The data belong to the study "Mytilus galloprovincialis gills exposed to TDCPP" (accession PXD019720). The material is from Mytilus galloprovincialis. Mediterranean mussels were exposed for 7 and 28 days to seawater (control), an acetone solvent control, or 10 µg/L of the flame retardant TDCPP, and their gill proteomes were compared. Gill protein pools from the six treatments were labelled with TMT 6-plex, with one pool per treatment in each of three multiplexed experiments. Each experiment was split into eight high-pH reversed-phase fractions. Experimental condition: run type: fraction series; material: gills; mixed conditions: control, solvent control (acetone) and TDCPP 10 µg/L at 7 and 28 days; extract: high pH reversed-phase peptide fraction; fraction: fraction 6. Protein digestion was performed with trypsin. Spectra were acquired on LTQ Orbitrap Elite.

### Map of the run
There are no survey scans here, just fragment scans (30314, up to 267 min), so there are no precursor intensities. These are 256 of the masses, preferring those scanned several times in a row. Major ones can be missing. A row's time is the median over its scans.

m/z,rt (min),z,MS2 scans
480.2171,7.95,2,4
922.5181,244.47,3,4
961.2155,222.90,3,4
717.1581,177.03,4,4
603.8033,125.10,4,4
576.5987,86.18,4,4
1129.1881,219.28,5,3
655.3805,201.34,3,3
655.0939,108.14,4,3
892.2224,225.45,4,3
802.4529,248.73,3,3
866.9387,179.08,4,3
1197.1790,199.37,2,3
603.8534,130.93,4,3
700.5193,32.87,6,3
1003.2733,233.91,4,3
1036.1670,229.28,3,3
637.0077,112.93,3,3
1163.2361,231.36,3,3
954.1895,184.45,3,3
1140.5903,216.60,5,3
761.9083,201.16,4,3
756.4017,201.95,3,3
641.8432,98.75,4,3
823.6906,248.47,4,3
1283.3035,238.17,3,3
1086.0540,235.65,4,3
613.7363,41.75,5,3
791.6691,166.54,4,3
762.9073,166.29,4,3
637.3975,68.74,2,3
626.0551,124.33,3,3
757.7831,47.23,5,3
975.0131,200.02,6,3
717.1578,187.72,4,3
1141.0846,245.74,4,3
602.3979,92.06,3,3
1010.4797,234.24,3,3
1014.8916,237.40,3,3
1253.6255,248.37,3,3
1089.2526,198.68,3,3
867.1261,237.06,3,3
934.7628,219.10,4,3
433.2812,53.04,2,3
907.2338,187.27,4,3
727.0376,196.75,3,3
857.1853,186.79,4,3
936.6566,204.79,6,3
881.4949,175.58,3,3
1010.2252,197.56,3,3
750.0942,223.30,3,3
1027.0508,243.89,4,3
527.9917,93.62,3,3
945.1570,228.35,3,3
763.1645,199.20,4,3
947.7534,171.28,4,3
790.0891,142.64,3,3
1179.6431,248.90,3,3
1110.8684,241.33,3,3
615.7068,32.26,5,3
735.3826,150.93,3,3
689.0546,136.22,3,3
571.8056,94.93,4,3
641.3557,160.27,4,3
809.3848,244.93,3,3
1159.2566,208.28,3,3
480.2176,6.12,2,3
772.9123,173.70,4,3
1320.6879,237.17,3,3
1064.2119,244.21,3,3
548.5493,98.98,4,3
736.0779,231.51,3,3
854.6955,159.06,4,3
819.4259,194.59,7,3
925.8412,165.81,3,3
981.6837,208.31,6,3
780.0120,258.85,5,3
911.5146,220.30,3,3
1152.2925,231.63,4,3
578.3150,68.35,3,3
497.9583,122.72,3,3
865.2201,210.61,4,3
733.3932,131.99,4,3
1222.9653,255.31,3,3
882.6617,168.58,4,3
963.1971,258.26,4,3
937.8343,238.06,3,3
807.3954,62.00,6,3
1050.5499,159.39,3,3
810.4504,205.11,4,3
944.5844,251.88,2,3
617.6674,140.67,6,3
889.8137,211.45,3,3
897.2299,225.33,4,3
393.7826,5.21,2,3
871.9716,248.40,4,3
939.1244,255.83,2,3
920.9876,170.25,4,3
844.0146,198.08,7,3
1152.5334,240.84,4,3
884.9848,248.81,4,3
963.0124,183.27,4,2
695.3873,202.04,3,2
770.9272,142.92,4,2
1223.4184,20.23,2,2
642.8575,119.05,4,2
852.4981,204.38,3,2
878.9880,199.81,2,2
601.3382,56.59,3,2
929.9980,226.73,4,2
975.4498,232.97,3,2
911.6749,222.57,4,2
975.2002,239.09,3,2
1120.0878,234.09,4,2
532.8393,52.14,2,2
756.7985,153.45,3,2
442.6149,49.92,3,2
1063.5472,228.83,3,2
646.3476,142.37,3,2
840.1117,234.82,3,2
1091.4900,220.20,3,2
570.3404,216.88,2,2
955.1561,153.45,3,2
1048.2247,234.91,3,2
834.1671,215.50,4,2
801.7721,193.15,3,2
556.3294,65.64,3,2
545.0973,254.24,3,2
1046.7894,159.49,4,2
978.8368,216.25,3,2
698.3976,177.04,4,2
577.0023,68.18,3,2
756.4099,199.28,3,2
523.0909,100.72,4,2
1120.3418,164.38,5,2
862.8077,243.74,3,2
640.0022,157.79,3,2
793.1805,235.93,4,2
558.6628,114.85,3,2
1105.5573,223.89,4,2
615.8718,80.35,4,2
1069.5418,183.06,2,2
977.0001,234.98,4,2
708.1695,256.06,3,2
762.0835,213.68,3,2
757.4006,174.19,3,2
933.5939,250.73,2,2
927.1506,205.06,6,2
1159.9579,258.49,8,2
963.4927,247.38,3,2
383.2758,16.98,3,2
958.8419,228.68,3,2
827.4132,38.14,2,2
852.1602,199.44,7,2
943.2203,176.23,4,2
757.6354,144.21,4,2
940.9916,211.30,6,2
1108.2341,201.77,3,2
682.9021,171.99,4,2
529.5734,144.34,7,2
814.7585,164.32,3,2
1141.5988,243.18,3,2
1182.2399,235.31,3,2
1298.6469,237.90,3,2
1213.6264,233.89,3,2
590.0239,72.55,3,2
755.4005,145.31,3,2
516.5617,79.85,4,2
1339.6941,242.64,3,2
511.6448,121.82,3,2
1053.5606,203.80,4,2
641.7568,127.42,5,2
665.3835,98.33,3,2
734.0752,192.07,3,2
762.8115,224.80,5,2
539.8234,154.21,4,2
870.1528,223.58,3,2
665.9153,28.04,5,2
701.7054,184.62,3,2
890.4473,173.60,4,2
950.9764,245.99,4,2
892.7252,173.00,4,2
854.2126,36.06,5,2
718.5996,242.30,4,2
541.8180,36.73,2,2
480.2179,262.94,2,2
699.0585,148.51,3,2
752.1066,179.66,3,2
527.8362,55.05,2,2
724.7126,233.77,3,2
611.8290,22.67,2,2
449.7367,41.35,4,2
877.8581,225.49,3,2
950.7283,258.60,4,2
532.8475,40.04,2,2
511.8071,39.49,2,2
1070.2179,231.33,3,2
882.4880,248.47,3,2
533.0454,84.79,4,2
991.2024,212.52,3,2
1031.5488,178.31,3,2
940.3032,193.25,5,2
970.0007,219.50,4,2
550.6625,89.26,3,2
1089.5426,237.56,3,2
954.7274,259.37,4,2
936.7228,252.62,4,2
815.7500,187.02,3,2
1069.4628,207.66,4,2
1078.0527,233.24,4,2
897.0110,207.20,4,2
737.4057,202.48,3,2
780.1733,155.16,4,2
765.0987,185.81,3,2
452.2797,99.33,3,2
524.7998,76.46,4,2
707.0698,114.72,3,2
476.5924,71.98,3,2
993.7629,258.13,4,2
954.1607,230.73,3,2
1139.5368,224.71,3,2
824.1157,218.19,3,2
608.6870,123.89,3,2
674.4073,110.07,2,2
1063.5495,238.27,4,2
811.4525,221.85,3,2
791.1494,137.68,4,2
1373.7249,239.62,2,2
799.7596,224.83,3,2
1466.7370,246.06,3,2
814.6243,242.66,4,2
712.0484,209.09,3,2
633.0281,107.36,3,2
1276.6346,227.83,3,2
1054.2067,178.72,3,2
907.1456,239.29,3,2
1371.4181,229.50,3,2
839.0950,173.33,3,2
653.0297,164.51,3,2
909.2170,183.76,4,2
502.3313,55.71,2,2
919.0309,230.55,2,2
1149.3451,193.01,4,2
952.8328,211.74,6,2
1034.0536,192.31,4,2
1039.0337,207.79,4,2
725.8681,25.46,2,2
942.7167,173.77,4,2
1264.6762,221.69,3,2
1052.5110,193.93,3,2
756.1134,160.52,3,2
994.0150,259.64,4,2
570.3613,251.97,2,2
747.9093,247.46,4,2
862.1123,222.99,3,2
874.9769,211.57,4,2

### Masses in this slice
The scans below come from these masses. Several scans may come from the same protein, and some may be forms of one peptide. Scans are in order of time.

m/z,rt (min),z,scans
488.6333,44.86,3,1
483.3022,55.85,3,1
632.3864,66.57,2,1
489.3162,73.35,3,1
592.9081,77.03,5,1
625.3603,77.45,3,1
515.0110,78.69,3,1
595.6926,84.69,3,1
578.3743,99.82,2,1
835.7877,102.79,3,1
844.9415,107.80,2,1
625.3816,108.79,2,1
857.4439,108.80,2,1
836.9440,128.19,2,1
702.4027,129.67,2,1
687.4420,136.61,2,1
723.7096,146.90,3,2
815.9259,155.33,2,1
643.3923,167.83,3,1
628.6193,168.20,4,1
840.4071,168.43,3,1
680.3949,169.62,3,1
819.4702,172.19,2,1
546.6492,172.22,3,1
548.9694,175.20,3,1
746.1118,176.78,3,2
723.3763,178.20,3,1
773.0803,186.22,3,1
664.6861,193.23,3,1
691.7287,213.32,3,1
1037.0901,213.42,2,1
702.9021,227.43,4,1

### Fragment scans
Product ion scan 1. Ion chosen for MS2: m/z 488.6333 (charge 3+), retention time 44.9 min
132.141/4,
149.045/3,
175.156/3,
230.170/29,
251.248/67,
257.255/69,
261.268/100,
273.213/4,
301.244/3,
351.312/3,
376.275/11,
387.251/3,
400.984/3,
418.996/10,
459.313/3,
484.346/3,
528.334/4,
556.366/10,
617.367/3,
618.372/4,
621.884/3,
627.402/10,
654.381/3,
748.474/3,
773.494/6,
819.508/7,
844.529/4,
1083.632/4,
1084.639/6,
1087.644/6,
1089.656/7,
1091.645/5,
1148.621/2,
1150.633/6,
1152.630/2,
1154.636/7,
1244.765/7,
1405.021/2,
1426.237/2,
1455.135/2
Assignment: (+229.16)-AK(+229.16)DAPM(+15.99)K(+229.16)
Confidence in the match: strong, 90%
Not ruled out: none close
Marked peaks: 230.170 is cleaved tag | 273.213 is a1 | 376.275 is y1 | 387.251 is b3(2+) | 459.313 is y2-CH4SO | 556.366 is y3-CH4SO | 627.402 is y4-CH4SO | 773.494 is b3 | 844.529 is b4

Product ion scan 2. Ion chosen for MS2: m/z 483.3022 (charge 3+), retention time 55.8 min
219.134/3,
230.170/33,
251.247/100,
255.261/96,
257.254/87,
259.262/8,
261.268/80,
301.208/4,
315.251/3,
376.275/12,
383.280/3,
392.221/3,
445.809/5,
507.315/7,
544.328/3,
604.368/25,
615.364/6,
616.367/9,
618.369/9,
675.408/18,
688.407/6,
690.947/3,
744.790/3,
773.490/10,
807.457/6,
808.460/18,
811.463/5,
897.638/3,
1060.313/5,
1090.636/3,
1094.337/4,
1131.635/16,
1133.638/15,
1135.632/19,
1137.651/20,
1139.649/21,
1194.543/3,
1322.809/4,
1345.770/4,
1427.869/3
Assignment: (+229.16)-AK(+229.16)DAPMK(+229.16)
Confidence in the match: strong, 90%
Not ruled out: none close
Marked peaks: 230.170 is cleaved tag | 301.208 is b1 | 376.275 is y1 | 507.315 is y2 | 604.368 is y3 | 675.408 is y4 | 773.490 is b3

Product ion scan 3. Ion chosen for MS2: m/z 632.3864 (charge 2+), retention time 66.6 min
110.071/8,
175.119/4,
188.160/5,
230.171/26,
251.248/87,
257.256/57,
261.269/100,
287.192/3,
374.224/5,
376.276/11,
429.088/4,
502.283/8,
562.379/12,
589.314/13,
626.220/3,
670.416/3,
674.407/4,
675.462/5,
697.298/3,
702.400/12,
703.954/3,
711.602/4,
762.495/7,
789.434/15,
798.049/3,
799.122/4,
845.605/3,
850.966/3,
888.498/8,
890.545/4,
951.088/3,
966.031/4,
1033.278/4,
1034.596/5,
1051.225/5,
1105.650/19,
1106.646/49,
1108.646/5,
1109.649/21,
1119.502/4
Assignment: (+229.16)-GSQSISVK(+229.16)
Confidence in the match: very strong, 99%
Not ruled out: none close
Marked peaks: 230.171 is cleaved tag | 287.192 is b1 | 374.224 is b2 | 376.276 is y1 | 502.283 is b3 | 562.379 is y3 | 589.314 is b4 | 674.407 is a5 | 675.462 is y4 | 702.400 is b5 | 762.495 is y5 | 789.434 is b6 | 888.498 is b7 | 890.545 is y6

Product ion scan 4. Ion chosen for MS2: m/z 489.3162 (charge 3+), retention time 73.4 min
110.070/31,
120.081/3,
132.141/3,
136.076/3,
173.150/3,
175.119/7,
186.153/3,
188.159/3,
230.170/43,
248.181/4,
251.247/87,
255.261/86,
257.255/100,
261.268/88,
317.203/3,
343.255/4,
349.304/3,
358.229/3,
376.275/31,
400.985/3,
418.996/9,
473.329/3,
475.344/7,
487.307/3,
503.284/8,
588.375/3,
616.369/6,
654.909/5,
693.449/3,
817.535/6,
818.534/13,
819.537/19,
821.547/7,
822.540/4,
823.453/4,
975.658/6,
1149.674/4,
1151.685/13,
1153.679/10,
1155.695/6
Assignment: none found

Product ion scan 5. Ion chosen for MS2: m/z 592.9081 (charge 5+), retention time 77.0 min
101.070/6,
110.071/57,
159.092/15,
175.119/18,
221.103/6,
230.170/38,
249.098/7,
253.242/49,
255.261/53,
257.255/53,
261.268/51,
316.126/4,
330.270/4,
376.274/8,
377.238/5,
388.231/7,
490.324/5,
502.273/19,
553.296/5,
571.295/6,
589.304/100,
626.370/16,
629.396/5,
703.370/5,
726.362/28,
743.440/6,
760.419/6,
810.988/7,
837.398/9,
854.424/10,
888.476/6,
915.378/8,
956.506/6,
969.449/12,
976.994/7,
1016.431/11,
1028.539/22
Assignment: (+229.16)-FLRNETDNQTK(+229.16)WDQHSNNVR
Confidence in the match: very strong, 99%
Not ruled out: none close
Marked peaks: 101.070 is imm Q | 110.071 is imm H | 159.092 is imm W | 175.119 is y1 | 230.170 is cleaved tag | 316.126 is int(SNN) | 377.238 is b1 | 388.231 is y3 | 490.324 is b2 | 502.273 is y4 | 553.296 is b7(2+) | 571.295 is y5-H2O | 589.304 is y5 | 629.396 is b3-NH3 | 726.362 is y6 | 743.440 is b4-NH3 | 760.419 is int(TK(+229.16)WD) | 837.398 is y7-NH3 | 854.424 is y7 | 969.449 is y8

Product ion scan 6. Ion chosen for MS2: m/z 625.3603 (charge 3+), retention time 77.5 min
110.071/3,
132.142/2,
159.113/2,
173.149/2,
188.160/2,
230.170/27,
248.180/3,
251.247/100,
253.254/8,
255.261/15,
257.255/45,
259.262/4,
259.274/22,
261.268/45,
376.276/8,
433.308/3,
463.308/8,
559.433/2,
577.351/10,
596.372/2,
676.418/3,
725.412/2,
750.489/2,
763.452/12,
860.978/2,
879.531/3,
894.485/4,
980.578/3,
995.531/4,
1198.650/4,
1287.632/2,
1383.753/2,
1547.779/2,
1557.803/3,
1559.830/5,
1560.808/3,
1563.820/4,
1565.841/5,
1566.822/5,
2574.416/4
Assignment: (+229.16)-K(+229.16)YETMSVNSK(+229.16)
Confidence in the match: moderate, 75%
Not ruled out: none close
Marked peaks: 230.170 is cleaved tag | 376.276 is y1 | 463.308 is y2 | 559.433 is a1 | 577.351 is y3 | 676.418 is y4 | 750.489 is b2 | 763.452 is y5 | 879.531 is b3 | 894.485 is y6 | 980.578 is b4 | 995.531 is y7 | 1198.650 is b6 | 1287.632 is y9

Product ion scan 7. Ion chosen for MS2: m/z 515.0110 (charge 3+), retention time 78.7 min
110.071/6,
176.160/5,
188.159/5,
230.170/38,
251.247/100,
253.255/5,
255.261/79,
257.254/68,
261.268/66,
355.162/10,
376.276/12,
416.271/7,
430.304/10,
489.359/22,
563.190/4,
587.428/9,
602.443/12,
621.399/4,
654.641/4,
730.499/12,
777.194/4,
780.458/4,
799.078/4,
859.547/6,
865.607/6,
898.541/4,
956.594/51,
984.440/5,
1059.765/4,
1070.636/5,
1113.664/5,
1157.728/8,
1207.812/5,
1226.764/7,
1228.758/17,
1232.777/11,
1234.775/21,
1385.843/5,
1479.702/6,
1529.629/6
Assignment: (+229.16)-K(+229.16)PEQIIK(+229.16)
Confidence in the match: very strong, 99%
Not ruled out: none close
Marked peaks: 230.170 is cleaved tag | 376.276 is y1 | 489.359 is y2 | 587.428 is b1 | 602.443 is y3 | 730.499 is y4 | 859.547 is y5 | 956.594 is y6

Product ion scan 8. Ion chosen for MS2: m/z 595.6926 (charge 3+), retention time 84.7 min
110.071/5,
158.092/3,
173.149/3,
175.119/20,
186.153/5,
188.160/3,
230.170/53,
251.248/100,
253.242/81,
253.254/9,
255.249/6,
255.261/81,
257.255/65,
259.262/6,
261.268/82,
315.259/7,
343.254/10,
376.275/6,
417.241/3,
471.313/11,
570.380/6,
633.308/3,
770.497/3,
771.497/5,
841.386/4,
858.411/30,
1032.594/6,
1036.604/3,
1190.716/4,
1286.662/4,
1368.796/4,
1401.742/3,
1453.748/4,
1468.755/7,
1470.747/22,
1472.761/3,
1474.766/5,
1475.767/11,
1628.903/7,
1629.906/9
Assignment: (+229.16)-LQVK(+229.16)PQSELER
Confidence in the match: strong, 90%
Not ruled out: none close
Marked peaks: 158.092 is y1-NH3 | 175.119 is y1 | 230.170 is cleaved tag | 315.259 is a1 | 343.254 is b1 | 417.241 is y3 | 471.313 is b2 | 570.380 is b3

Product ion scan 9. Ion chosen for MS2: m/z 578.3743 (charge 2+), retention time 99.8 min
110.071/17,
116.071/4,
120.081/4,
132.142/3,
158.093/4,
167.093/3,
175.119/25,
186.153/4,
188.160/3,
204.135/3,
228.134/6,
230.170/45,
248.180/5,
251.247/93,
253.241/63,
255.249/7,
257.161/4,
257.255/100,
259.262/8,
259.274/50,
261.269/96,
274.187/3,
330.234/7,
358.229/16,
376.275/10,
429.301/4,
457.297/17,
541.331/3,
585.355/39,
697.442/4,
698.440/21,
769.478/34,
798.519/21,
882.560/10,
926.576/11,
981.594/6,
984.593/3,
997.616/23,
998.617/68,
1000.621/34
Assignment: (+229.16)-QVQIAIVR
Confidence in the match: very strong, 99%
Not ruled out: none close
Marked peaks: 158.093 is y1-NH3 | 175.119 is y1 | 230.170 is cleaved tag | 257.161 is y2-NH3 | 274.187 is y2 | 330.234 is a1 | 358.229 is b1 | 429.301 is a2 | 457.297 is b2 | 585.355 is b3 | 698.440 is b4 | 769.478 is b5 | 798.519 is y7 | 882.560 is b6

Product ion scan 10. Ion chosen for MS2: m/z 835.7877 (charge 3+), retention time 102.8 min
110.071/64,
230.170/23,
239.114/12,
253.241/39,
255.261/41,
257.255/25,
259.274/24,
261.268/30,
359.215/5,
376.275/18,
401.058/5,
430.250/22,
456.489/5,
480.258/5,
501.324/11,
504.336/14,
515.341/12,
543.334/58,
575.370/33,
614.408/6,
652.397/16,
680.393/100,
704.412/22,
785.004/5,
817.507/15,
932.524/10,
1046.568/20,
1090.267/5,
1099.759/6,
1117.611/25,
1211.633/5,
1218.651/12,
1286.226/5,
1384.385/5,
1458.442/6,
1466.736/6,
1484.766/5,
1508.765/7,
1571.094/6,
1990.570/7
Assignment: (+229.16)-EAIHHTLQQTANDLEAQK(+229.16)
Confidence in the match: very strong, 99%
Not ruled out: none close
Marked peaks: 110.071 is imm H | 230.170 is cleaved tag | 239.114 is int(HT) | 359.215 is b1 | 376.275 is y1 | 430.250 is b2 | 480.258 is int(HTLQ) | 504.336 is y2 | 515.341 is a3 | 543.334 is b3 | 575.370 is y3 | 652.397 is a4 | 680.393 is b4 | 704.412 is y4 | 932.524 is y6 | 1046.568 is y7 | 1117.611 is y8 | 1218.651 is y9

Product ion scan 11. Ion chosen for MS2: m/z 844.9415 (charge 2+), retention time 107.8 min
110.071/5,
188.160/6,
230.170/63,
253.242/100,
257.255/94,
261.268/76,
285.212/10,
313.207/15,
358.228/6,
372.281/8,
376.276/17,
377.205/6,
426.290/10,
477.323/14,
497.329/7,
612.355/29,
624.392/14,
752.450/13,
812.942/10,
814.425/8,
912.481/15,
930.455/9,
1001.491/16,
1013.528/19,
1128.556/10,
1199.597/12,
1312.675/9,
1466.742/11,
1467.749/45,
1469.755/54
Assignment: (+229.16)-M(+15.99)LADTC(+57.02)GAFTK(+229.16)
Confidence in the match: very strong, 99%
Not ruled out: none close
Marked peaks: 230.170 is cleaved tag | 376.276 is y1 | 377.205 is b1 | 426.290 is b2-CH4SO | 477.323 is y2 | 497.329 is b3-CH4SO | 612.355 is b4-CH4SO | 624.392 is y3 | 752.450 is y5 | 812.942 is precursor-CH4SO(2+) | 912.481 is y6 | 930.455 is b7-CH4SO | 1001.491 is b8-CH4SO | 1013.528 is y7 | 1128.556 is y8 | 1199.597 is y9 | 1312.675 is y10

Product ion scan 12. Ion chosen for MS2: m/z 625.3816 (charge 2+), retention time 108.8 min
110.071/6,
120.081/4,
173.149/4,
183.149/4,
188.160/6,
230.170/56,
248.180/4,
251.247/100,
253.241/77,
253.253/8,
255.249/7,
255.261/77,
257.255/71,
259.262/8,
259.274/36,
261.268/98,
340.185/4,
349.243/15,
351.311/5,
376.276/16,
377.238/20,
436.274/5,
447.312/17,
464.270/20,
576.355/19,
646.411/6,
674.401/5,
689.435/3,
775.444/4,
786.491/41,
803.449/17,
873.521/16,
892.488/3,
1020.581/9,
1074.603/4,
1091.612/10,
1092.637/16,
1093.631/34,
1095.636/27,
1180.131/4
Assignment: (+229.16)-FSPIEAK(+229.16)
Confidence in the match: very strong, 99%
Not ruled out: none close
Marked peaks: 120.081 is imm F | 230.170 is cleaved tag | 340.185 is int(PIE) | 349.243 is a1 | 376.276 is y1 | 377.238 is b1 | 436.274 is a2 | 447.312 is y2 | 464.270 is b2 | 576.355 is y3 | 646.411 is a4 | 674.401 is b4 | 689.435 is y4 | 786.491 is y5 | 803.449 is b5 | 873.521 is y6

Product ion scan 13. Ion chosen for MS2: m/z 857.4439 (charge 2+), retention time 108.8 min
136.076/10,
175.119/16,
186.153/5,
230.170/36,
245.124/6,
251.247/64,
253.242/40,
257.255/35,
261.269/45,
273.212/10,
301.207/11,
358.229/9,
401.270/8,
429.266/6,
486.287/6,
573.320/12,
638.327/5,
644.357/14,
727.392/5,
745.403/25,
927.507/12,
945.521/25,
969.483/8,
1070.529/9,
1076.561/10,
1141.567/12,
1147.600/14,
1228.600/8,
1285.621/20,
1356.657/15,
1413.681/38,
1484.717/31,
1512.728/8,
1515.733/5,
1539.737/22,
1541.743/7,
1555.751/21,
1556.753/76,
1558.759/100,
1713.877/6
Assignment: (+229.16)-AGAGSATLSMAYAASR
Confidence in the match: very strong, 99%
Not ruled out: none close
Marked peaks: 136.076 is imm Y | 175.119 is y1 | 230.170 is cleaved tag | 245.124 is y2-NH3 | 273.212 is a1 | 301.207 is b1 | 358.229 is b2 | 401.270 is a3 | 429.266 is b3 | 486.287 is b4 | 573.320 is b5 | 638.327 is y6 | 644.357 is b6 | 727.392 is b7-H2O | 745.403 is b7 | 927.507 is b9-H2O | 945.521 is b9 | 969.483 is y9 | 1070.529 is y10 | 1076.561 is b10 | 1141.567 is y11 | 1147.600 is b11 | 1228.600 is y12 | 1285.621 is y13 | 1356.657 is y14 | 1413.681 is y15 | 1713.877 is precursor

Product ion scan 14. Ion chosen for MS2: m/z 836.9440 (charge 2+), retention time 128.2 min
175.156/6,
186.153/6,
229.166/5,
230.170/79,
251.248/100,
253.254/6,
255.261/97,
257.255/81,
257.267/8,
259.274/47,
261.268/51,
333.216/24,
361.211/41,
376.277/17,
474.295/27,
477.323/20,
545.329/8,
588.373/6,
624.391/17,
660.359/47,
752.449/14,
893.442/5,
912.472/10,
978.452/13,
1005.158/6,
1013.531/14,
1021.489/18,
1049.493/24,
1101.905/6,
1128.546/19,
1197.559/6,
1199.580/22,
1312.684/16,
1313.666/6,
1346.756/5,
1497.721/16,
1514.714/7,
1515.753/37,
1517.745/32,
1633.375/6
Against scan 11, the neutral mass is about 16.00 Da lighter. The peaks in common include scan 11's y2, y3, y5, y6, y7, y8, y9 and y10. Moved by the same mass: that scan's b1 to 361.211.
Assignment: (+229.16)-MLADTC(+57.02)GAFTK(+229.16)
Confidence in the match: very strong, 99%
Not ruled out: none close
Marked peaks: 230.170 is cleaved tag | 333.216 is a1 | 361.211 is b1 | 376.277 is y1 | 474.295 is b2 | 477.323 is y2 | 545.329 is b3 | 624.391 is y3 | 660.359 is b4 | 752.449 is y5 | 912.472 is y6 | 978.452 is b7 | 1013.531 is y7 | 1049.493 is b8 | 1128.546 is y8 | 1199.580 is y9 | 1312.684 is y10

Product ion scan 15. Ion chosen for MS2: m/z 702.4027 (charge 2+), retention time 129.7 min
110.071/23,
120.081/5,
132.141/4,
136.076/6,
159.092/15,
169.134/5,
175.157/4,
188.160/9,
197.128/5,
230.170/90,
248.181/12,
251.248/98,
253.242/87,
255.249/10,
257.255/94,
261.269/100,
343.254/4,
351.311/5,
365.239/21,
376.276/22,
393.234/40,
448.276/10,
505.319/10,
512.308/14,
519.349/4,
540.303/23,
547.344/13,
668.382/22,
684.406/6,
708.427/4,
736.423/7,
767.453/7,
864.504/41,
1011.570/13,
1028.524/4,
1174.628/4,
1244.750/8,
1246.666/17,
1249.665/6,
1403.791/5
Assignment: (+229.16)-YFPVYEK(+229.16)
Confidence in the match: very strong, 99%
Not ruled out: none close
Marked peaks: 120.081 is imm F | 136.076 is imm Y | 230.170 is cleaved tag | 365.239 is a1 | 376.276 is y1 | 393.234 is b1 | 505.319 is y2 | 512.308 is a2 | 540.303 is b2 | 668.382 is y3 | 708.427 is a4 | 736.423 is b4 | 767.453 is y4 | 864.504 is y5 | 1011.570 is y6 | 1028.524 is b6 | 1403.791 is precursor

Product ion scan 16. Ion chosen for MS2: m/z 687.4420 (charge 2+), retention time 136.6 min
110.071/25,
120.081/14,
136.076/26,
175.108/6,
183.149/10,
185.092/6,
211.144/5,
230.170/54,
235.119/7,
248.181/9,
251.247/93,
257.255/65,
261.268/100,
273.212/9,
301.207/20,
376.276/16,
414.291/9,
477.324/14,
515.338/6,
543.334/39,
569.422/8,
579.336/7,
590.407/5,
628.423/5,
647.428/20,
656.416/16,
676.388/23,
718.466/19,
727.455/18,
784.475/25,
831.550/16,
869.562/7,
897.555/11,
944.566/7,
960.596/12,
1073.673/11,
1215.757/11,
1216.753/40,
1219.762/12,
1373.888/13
Assignment: (+229.16)-ALELAGITK(+229.16)
Confidence in the match: very strong, 99%
Not ruled out: none close
Marked peaks: 230.170 is cleaved tag | 273.212 is a1 | 301.207 is b1 | 376.276 is y1 | 414.291 is b2 | 477.324 is y2 | 515.338 is a3 | 543.334 is b3 | 590.407 is y3 | 628.423 is a4 | 647.428 is y4 | 656.416 is b4 | 718.466 is y5 | 727.455 is b5 | 784.475 is b6 | 831.550 is y6 | 869.562 is a7 | 897.555 is b7 | 960.596 is y7 | 1073.673 is y8

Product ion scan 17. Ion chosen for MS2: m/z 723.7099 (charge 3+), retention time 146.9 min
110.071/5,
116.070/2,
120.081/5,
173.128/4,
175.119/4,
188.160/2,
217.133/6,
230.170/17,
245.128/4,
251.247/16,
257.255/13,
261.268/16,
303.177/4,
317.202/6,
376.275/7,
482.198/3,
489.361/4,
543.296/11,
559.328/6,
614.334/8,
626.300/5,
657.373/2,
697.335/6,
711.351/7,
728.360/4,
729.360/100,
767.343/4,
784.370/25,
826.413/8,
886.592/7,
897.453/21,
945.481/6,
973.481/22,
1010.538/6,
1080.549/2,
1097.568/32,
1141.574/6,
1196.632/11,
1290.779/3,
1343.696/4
Assignment: (+229.16)-SPEADPFVSLLSAGHEQR
Confidence in the match: very strong, 99%
Not ruled out: none close
Marked peaks: 110.071 is imm H | 120.081 is imm F | 175.119 is y1 | 217.133 is int(PF-CO) | 230.170 is cleaved tag | 245.128 is int(PF) | 303.177 is y2 | 317.202 is b1 | 543.296 is b3 | 614.334 is b4 | 626.300 is y5 | 697.335 is y6 | 711.351 is b5-H2O | 729.360 is b5 | 767.343 is y7-NH3 | 784.370 is y7 | 826.413 is b6 | 897.453 is y8 | 945.481 is a7 | 973.481 is b7 | 1010.538 is y9 | 1080.549 is y10-NH3 | 1097.568 is y10 | 1141.574 is b9-H2O | 1196.632 is y11 | 1343.696 is y12

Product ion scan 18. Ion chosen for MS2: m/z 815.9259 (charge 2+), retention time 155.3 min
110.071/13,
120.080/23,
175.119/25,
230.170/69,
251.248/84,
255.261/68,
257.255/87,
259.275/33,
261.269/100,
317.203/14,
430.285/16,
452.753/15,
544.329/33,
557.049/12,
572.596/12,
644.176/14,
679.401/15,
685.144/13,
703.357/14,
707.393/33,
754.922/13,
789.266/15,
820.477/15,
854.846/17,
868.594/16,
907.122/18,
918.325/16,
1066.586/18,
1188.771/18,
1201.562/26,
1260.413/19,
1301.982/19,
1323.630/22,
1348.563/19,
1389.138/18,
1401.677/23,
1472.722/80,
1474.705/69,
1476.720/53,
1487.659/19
Assignment: (+229.16)-SLNYLC(+57.02)SEFIR
Confidence in the match: moderate, 80%
Not ruled out: none close
Marked peaks: 120.080 is imm F | 175.119 is y1 | 230.170 is cleaved tag | 317.203 is b1 | 430.285 is b2 | 544.329 is b3 | 679.401 is a4 | 707.393 is b4 | 820.477 is b5 | 1201.562 is y9

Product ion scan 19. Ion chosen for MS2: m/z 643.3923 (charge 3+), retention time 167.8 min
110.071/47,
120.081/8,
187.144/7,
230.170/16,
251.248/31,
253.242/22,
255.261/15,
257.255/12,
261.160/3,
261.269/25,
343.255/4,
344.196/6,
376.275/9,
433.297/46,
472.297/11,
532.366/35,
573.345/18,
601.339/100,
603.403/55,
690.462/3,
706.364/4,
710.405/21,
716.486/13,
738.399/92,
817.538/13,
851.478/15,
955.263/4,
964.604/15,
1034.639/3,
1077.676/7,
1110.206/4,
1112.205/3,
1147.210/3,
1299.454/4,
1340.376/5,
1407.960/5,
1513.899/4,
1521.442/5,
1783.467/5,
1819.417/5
Assignment: (+229.16)-IEEHILFTIAVGK(+229.16)
Confidence in the match: very strong, 99%
Not ruled out: none close
Marked peaks: 110.071 is imm H | 120.081 is imm F | 230.170 is cleaved tag | 261.160 is int(LF) | 343.255 is b1 | 376.275 is y1 | 433.297 is y2 | 472.297 is b2 | 532.366 is y3 | 573.345 is a3 | 601.339 is b3 | 603.403 is y4 | 710.405 is a4 | 716.486 is y5 | 738.399 is b4 | 817.538 is y6 | 851.478 is b5 | 964.604 is y7

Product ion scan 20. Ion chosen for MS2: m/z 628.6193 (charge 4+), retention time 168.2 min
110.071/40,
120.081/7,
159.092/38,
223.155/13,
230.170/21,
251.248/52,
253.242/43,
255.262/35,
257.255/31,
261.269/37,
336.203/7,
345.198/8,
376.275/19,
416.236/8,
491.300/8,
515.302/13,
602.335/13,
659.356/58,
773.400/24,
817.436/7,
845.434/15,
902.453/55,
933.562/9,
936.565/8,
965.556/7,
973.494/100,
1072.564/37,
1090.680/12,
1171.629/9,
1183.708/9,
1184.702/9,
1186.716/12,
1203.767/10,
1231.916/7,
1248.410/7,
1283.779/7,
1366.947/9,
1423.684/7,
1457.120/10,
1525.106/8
Assignment: (+229.16)-DAVSGWGAVVHIIEK(+229.16)DK(+229.16)
Confidence in the match: very strong, 99%
Not ruled out: none close
Marked peaks: 110.071 is imm H | 159.092 is imm W | 230.170 is cleaved tag | 336.203 is int(VVH) | 345.198 is b1 | 376.275 is y1 | 416.236 is b2 | 491.300 is y2 | 515.302 is b3 | 602.335 is b4 | 659.356 is b5 | 817.436 is a6 | 845.434 is b6 | 902.453 is b7 | 973.494 is b8 | 1072.564 is b9 | 1090.680 is y5 | 1171.629 is b10 | 1203.767 is y6

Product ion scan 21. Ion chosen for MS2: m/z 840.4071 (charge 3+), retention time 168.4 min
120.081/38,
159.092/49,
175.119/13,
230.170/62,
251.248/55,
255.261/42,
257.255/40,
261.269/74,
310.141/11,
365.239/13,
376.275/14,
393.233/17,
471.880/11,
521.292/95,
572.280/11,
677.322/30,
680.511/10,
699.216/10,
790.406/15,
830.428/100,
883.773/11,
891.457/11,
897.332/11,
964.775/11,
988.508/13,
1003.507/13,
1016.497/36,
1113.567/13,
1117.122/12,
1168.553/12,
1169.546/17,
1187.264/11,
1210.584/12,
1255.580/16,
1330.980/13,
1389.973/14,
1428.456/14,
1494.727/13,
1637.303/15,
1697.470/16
Assignment: (+229.16)-YQPPDWFTSNYTISTNAER
Confidence in the match: very strong, 99%
Not ruled out: none close
Marked peaks: 120.081 is imm F | 159.092 is imm W | 175.119 is y1 | 230.170 is cleaved tag | 310.141 is int(PPD) | 365.239 is a1 | 393.233 is b1 | 521.292 is b2 | 572.280 is y5-H2O | 677.322 is y6 | 790.406 is y7 | 830.428 is b5 | 891.457 is y8 | 988.508 is a6 | 1016.497 is b6 | 1168.553 is y10 | 1255.580 is y11

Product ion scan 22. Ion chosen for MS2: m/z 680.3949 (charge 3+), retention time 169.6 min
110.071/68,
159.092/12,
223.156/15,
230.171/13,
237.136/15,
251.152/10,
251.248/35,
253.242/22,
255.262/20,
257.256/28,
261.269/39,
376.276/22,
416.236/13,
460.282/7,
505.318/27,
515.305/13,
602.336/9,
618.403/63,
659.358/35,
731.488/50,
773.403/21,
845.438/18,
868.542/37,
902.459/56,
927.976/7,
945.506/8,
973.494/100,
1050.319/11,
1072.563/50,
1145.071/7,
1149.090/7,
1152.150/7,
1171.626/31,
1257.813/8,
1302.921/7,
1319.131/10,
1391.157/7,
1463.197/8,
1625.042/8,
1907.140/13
Relative to scan 20, this peptide measures about 472.29 Da lighter. The peaks in common include scan 20's b4, b5, b6, b7, b8, b9, b10 and y1. Moved by the same mass: that scan's y5 to 618.403 (y3 here), y6 to 731.488 (y4 here).
Assignment: (+229.16)-DAVSGWGAVVHIIEK(+229.16)
Confidence in the match: very strong, 99%
Not ruled out: none close
Marked peaks: 110.071 is imm H | 159.092 is imm W | 223.156 is int(HI-CO) | 230.171 is cleaved tag | 237.136 is int(VH) | 251.152 is int(HI) | 376.276 is y1 | 416.236 is b2 | 505.318 is y2 | 515.305 is b3 | 602.336 is b4 | 618.403 is y3 | 659.358 is b5 | 731.488 is y4 | 845.438 is b6 | 868.542 is y5 | 902.459 is b7 | 945.506 is a8 | 973.494 is b8 | 1072.563 is b9 | 1171.626 is b10

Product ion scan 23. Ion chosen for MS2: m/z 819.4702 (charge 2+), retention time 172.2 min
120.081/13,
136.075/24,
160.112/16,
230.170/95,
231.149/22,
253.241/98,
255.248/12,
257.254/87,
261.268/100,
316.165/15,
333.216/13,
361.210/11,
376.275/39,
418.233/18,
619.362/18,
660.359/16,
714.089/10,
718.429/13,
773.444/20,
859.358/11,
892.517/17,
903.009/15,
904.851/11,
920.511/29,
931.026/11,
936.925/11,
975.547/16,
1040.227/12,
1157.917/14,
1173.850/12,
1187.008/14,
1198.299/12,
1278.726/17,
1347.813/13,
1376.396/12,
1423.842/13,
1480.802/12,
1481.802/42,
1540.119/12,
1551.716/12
Assignment: (+229.16)-MGLELFVQDK(+229.16)
Confidence in the match: very strong, 99%
Not ruled out: none close
Marked peaks: 120.081 is imm F | 230.170 is cleaved tag | 333.216 is a1 | 361.210 is b1 | 376.275 is y1 | 418.233 is b2 | 619.362 is y3 | 660.359 is b4 | 718.429 is y4 | 773.444 is b5 | 892.517 is a6 | 920.511 is b6

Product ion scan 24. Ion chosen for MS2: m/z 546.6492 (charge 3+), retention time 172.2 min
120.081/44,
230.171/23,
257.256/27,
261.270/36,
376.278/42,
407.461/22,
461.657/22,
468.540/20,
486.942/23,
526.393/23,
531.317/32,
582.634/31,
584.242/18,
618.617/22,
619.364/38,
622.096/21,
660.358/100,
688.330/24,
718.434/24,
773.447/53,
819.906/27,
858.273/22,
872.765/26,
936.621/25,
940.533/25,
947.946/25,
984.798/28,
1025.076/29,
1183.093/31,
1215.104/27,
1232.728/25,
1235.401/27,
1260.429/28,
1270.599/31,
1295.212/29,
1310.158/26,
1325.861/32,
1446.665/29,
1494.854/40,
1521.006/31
The same neutral mass as scan 23, in a different charge state and at about the same time. Shared peaks include that scan's b4, b5, y1, y3 and y4.
Assignment: (+229.16)-MGLELFVQDK(+229.16)
Confidence in the match: very strong, 99%
Not ruled out: none close
Marked peaks: 120.081 is imm F | 230.171 is cleaved tag | 376.278 is y1 | 531.317 is b3 | 619.364 is y3 | 660.358 is b4 | 718.434 is y4 | 773.447 is b5

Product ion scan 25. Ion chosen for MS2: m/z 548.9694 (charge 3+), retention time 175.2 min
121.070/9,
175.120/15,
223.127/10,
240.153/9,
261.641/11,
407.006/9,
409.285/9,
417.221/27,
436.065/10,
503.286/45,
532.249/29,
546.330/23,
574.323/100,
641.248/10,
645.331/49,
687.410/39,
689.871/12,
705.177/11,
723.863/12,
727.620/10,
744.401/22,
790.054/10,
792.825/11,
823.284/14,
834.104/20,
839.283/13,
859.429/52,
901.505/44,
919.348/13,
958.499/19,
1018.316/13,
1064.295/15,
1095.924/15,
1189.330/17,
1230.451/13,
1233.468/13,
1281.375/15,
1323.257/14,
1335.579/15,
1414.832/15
Assignment: (+229.16)-LC(+57.02)AIVDVIDQNR
Confidence in the match: very strong, 99%
Not ruled out: none close
Marked peaks: 175.120 is y1 | 417.221 is y3 | 503.286 is b2 | 532.249 is y4 | 546.330 is a3 | 574.323 is b3 | 645.331 is y5 | 687.410 is b4 | 744.401 is y6 | 859.429 is y7 | 901.505 is b6 | 958.499 is y8

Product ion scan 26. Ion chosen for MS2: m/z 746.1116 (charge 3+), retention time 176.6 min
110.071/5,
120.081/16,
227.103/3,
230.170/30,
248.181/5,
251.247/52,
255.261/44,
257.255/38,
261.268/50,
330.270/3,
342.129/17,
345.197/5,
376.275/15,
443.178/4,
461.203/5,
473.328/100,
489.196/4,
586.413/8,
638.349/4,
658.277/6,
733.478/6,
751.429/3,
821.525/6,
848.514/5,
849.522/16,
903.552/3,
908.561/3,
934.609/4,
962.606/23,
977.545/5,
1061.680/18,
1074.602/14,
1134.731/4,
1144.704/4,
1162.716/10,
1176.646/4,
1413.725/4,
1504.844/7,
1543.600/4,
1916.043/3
Assignment: (+229.16)-DK(+229.16)FLVTPEDFLPK(+229.16)
Confidence in the match: very strong, 99%
Not ruled out: none close
Marked peaks: 120.081 is imm F | 227.103 is int(PE) | 230.170 is cleaved tag | 342.129 is int(PED) | 345.197 is b1 | 376.275 is y1 | 443.178 is int(TPED) | 473.328 is y2 | 489.196 is int(PEDF) | 586.413 is y3 | 733.478 is y4 | 821.525 is a3 | 848.514 is y5 | 849.522 is b3 | 934.609 is a4 | 962.606 is b4 | 977.545 is y6 | 1061.680 is b5 | 1074.602 is y7 | 1134.731 is a6 | 1144.704 is b6-H2O | 1162.716 is b6

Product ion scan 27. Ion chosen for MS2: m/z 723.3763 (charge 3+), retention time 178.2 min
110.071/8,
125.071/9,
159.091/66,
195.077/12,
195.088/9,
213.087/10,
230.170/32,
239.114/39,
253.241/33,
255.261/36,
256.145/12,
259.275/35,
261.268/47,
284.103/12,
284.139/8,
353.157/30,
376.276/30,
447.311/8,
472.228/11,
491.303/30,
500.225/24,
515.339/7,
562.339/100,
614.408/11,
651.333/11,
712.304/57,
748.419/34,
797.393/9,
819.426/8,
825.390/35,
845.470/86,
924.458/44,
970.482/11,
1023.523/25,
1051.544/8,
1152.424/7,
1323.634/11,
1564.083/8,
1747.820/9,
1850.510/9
Assignment: THNFPDIVVWNPWADK(+229.16)
Confidence in the match: very strong, 99%
Not ruled out: none close
Marked peaks: 110.071 is imm H | 159.091 is imm W | 213.087 is int(PD) | 230.170 is cleaved tag | 239.114 is b2 | 256.145 is int(PW-CO) | 284.139 is int(PW) | 353.157 is b3 | 376.276 is y1 | 472.228 is a4 | 491.303 is y2 | 500.225 is b4 | 562.339 is y3 | 712.304 is b6 | 748.419 is y4 | 797.393 is a7 | 825.390 is b7 | 845.470 is y5 | 924.458 is b8 | 1023.523 is b9

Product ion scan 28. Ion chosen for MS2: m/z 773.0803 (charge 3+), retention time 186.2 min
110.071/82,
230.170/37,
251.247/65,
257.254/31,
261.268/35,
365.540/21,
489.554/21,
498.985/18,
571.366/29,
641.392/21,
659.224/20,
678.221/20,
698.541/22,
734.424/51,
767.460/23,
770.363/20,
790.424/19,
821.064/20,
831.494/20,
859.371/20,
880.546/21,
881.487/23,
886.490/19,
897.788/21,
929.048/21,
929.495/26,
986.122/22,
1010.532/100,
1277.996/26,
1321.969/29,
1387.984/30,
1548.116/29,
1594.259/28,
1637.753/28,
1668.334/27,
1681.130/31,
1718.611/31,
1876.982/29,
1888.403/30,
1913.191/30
Assignment: (+229.16)-LEVYFEHLQAFGYDK(+229.16)
Confidence in the match: weak, 55%
Not ruled out: none close
Marked peaks: 110.071 is imm H | 230.170 is cleaved tag | 571.366 is b3 | 734.424 is b4 | 881.487 is b5 | 929.495 is y6 | 1010.532 is b6

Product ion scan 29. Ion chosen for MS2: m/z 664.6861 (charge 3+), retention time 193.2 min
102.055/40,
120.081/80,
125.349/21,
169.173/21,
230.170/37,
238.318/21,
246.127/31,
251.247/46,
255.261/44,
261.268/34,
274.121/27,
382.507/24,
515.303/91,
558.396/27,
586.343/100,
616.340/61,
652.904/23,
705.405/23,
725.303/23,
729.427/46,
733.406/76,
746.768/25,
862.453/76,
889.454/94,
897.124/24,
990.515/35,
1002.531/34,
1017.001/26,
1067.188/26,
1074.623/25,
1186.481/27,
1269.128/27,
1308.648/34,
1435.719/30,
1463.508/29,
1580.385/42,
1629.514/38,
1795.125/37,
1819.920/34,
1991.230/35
Assignment: (+229.16)-IGDAFEQLC(+57.02)LLQEAR
Confidence in the match: very strong, 99%
Not ruled out: none close
Marked peaks: 102.055 is imm E | 120.081 is imm F | 230.170 is cleaved tag | 246.127 is int(LC(+57.02)-CO) | 274.121 is int(LC(+57.02)) | 515.303 is b3 | 586.343 is b4 | 616.340 is y5 | 729.427 is y6 | 733.406 is b5 | 862.453 is b6 | 889.454 is y7 | 990.515 is b7 | 1002.531 is y8

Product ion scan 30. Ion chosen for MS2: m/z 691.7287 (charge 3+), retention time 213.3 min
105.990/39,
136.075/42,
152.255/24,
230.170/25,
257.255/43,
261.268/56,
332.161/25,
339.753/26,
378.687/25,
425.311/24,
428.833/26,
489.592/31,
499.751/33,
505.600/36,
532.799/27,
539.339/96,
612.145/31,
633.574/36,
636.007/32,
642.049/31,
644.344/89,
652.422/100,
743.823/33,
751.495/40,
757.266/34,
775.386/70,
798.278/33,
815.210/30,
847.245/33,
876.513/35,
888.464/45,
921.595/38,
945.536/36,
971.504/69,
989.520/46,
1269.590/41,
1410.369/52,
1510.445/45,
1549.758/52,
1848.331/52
Assignment: (+229.16)-EGLDMLTIGYVIYK(+229.16)
Confidence in the match: very strong, 99%
Not ruled out: none close
Marked peaks: 136.075 is imm Y | 230.170 is cleaved tag | 539.339 is y2 | 644.344 is b4 | 652.422 is y3 | 751.495 is y4 | 775.386 is b5 | 888.464 is b6 | 971.504 is b7-H2O | 989.520 is b7

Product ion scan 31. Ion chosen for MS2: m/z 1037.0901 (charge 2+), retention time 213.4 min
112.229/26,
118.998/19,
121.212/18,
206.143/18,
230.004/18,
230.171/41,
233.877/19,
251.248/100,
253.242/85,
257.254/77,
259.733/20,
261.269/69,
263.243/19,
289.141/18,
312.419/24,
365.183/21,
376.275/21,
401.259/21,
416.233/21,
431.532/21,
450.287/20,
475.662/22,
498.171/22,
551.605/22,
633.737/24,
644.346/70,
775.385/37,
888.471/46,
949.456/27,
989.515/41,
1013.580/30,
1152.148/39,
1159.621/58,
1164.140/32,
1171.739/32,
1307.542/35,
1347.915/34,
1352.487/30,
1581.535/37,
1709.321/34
The same neutral mass as scan 30, in a different charge state and at about the same time. The peaks in common include that scan's b4, b5, b6 and b7.
Assignment: (+229.16)-EGLDMLTIGYVIYK(+229.16)
Confidence in the match: very strong, 99%
Not ruled out: none close
Marked peaks: 230.171 is cleaved tag | 376.275 is y1 | 416.233 is b2 | 644.346 is b4 | 775.385 is b5 | 888.471 is b6 | 989.515 is b7 | 1159.621 is b9

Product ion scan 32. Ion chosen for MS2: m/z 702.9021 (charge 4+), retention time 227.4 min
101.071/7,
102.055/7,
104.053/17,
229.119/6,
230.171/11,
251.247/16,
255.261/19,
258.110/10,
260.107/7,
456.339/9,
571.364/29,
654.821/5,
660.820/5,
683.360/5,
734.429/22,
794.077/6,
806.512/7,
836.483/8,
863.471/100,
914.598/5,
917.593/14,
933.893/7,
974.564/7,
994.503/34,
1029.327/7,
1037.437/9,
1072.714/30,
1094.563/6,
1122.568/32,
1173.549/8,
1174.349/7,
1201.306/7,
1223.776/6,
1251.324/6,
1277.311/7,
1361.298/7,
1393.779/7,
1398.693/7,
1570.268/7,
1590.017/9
Assignment: (+229.16)-LIDYEMQLLDAAMPELK(+229.16)K(+229.16)
Confidence in the match: strong, 90%
Not ruled out: none close
Marked peaks: 101.071 is imm Q | 102.055 is imm E | 104.053 is imm M | 229.119 is int(ID) | 230.171 is cleaved tag | 258.110 is int(DAA) | 260.107 is int(MQ) | 456.339 is b2 | 571.364 is b3 | 734.429 is b4 | 863.471 is b5 | 994.503 is b6 | 1072.714 is y5 | 1122.568 is b7

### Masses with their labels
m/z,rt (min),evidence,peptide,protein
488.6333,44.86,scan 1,(+229.16)-AK(+229.16)DAPM(+15.99)K(+229.16),Tektin (A0A8B6CY60)
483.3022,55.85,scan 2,(+229.16)-AK(+229.16)DAPMK(+229.16),Tektin (A0A8B6CY60)
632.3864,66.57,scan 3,(+229.16)-GSQSISVK(+229.16),Amidohydrolase 3 domain-containing protein (A0A8B6BQY8)
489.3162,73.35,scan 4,unlabelled,-
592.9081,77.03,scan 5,(+229.16)-FLRNETDNQTK(+229.16)WDQHSNNVR,Tektin (A0A8B6CY60)
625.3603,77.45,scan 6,(+229.16)-K(+229.16)YETMSVNSK(+229.16) (uncertain),-
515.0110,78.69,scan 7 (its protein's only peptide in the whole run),(+229.16)-K(+229.16)PEQIIK(+229.16),"Peroxisomal 2,4-dienoyl-CoA reductase [(3E)-enoyl-CoA-producing] (A0A8B6EVT9) (rests on one peptide)"
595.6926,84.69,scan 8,(+229.16)-LQVK(+229.16)PQSELER,Tektin (A0A8B6CY60)
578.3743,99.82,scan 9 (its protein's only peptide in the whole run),(+229.16)-QVQIAIVR,Uncharacterized protein (A0A8B6E2R8) (rests on one peptide)
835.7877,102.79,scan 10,(+229.16)-EAIHHTLQQTANDLEAQK(+229.16),Tektin (A0A8B6CY60)
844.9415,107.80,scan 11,(+229.16)-M(+15.99)LADTC(+57.02)GAFTK(+229.16),Peroxiredoxin-5 (A0A8B6GKK6)
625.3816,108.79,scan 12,(+229.16)-FSPIEAK(+229.16),MSP domain-containing protein (A0A8B6GKV7)
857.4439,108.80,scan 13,(+229.16)-AGAGSATLSMAYAASR,Malate dehydrogenase (A0A8B6C2Y2)
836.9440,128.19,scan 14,(+229.16)-MLADTC(+57.02)GAFTK(+229.16),Peroxiredoxin-5 (A0A8B6GKK6)
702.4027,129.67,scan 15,(+229.16)-YFPVYEK(+229.16),Glutathione S-transferase (A0A8B6E267)
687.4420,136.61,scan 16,(+229.16)-ALELAGITK(+229.16),Amidohydrolase 3 domain-containing protein (A0A8B6BQY8)
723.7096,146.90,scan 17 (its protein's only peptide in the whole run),(+229.16)-SPEADPFVSLLSAGHEQR,Beta-chimaerin (A0A8B6GY58) (rests on one peptide)
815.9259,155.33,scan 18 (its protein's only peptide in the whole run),(+229.16)-SLNYLC(+57.02)SEFIR (uncertain),"Leucine-rich PPR motif-containing protein, mitochondrial (A0A8B6CJW3), if the peptide is right (rests on one peptide)"
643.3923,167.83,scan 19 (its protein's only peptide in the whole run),(+229.16)-IEEHILFTIAVGK(+229.16),Uncharacterized protein (A0A8B6CU91) (rests on one peptide)
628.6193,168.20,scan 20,(+229.16)-DAVSGWGAVVHIIEK(+229.16)DK(+229.16),Proteasome subunit beta (A0A8B6BEW3)
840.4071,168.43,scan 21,(+229.16)-YQPPDWFTSNYTISTNAER,Tektin (A0A8B6CY60)
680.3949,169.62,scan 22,(+229.16)-DAVSGWGAVVHIIEK(+229.16),Proteasome subunit beta (A0A8B6BEW3)
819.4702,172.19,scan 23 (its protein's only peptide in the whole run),(+229.16)-MGLELFVQDK(+229.16),Alanine--glyoxylate aminotransferase (A0A8B6DK82) (rests on one peptide)
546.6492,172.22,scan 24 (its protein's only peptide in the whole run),(+229.16)-MGLELFVQDK(+229.16),Alanine--glyoxylate aminotransferase (A0A8B6DK82) (rests on one peptide)
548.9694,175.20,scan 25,(+229.16)-LC(+57.02)AIVDVIDQNR,Large ribosomal subunit protein eL14 (A0A8B6G756)
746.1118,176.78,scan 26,(+229.16)-DK(+229.16)FLVTPEDFLPK(+229.16),Adenylate/nucleoside-diphosphate kinase (A0A8B6FU46)
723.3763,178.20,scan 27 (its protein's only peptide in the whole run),THNFPDIVVWNPWADK(+229.16),glucose-6-phosphate 1-epimerase (A0A8B6ES54) (rests on one peptide)
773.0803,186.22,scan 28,(+229.16)-LEVYFEHLQAFGYDK(+229.16) (uncertain),"Amidohydrolase 3 domain-containing protein (A0A8B6BQY8), if the peptide is right"
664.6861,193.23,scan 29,(+229.16)-IGDAFEQLC(+57.02)LLQEAR,Tektin (A0A8B6CY60)
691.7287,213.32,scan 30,(+229.16)-EGLDMLTIGYVIYK(+229.16),"Calpain, invertebrate (A0A8B6BV54)"
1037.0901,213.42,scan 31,(+229.16)-EGLDMLTIGYVIYK(+229.16),"Calpain, invertebrate (A0A8B6BV54)"
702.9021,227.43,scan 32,(+229.16)-LIDYEMQLLDAAMPELK(+229.16)K(+229.16),Malate dehydrogenase (A0A8B6C2Y2)

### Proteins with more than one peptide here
- Scans 1, 2, 5, 8, 10, 21 and 29: 6 peptides of Tektin (MGAL_10B039022, A0A8B6CY60). These scans cover residues 11-29, 43-62, 154-168, 240-257, 305-311 and 396-406 of its 422 residues.
- Scans 3 and 16: 2 peptides of Amidohydrolase 3 domain-containing protein (MGAL_10B050567, A0A8B6BQY8). These scans cover residues 199-207 and 515-522 of its 589 residues. Scan 28 may belong here too.
- Scans 13 and 32: 2 peptides of Malate dehydrogenase (MGAL_10B042068, A0A8B6C2Y2). These scans cover residues 246-261 and 312-329 of its 341 residues.
- Scans 20 and 22: 2 peptides of Proteasome subunit beta (MGAL_10B071160, A0A8B6BEW3). These scans cover residues 178-194 of its 205 residues.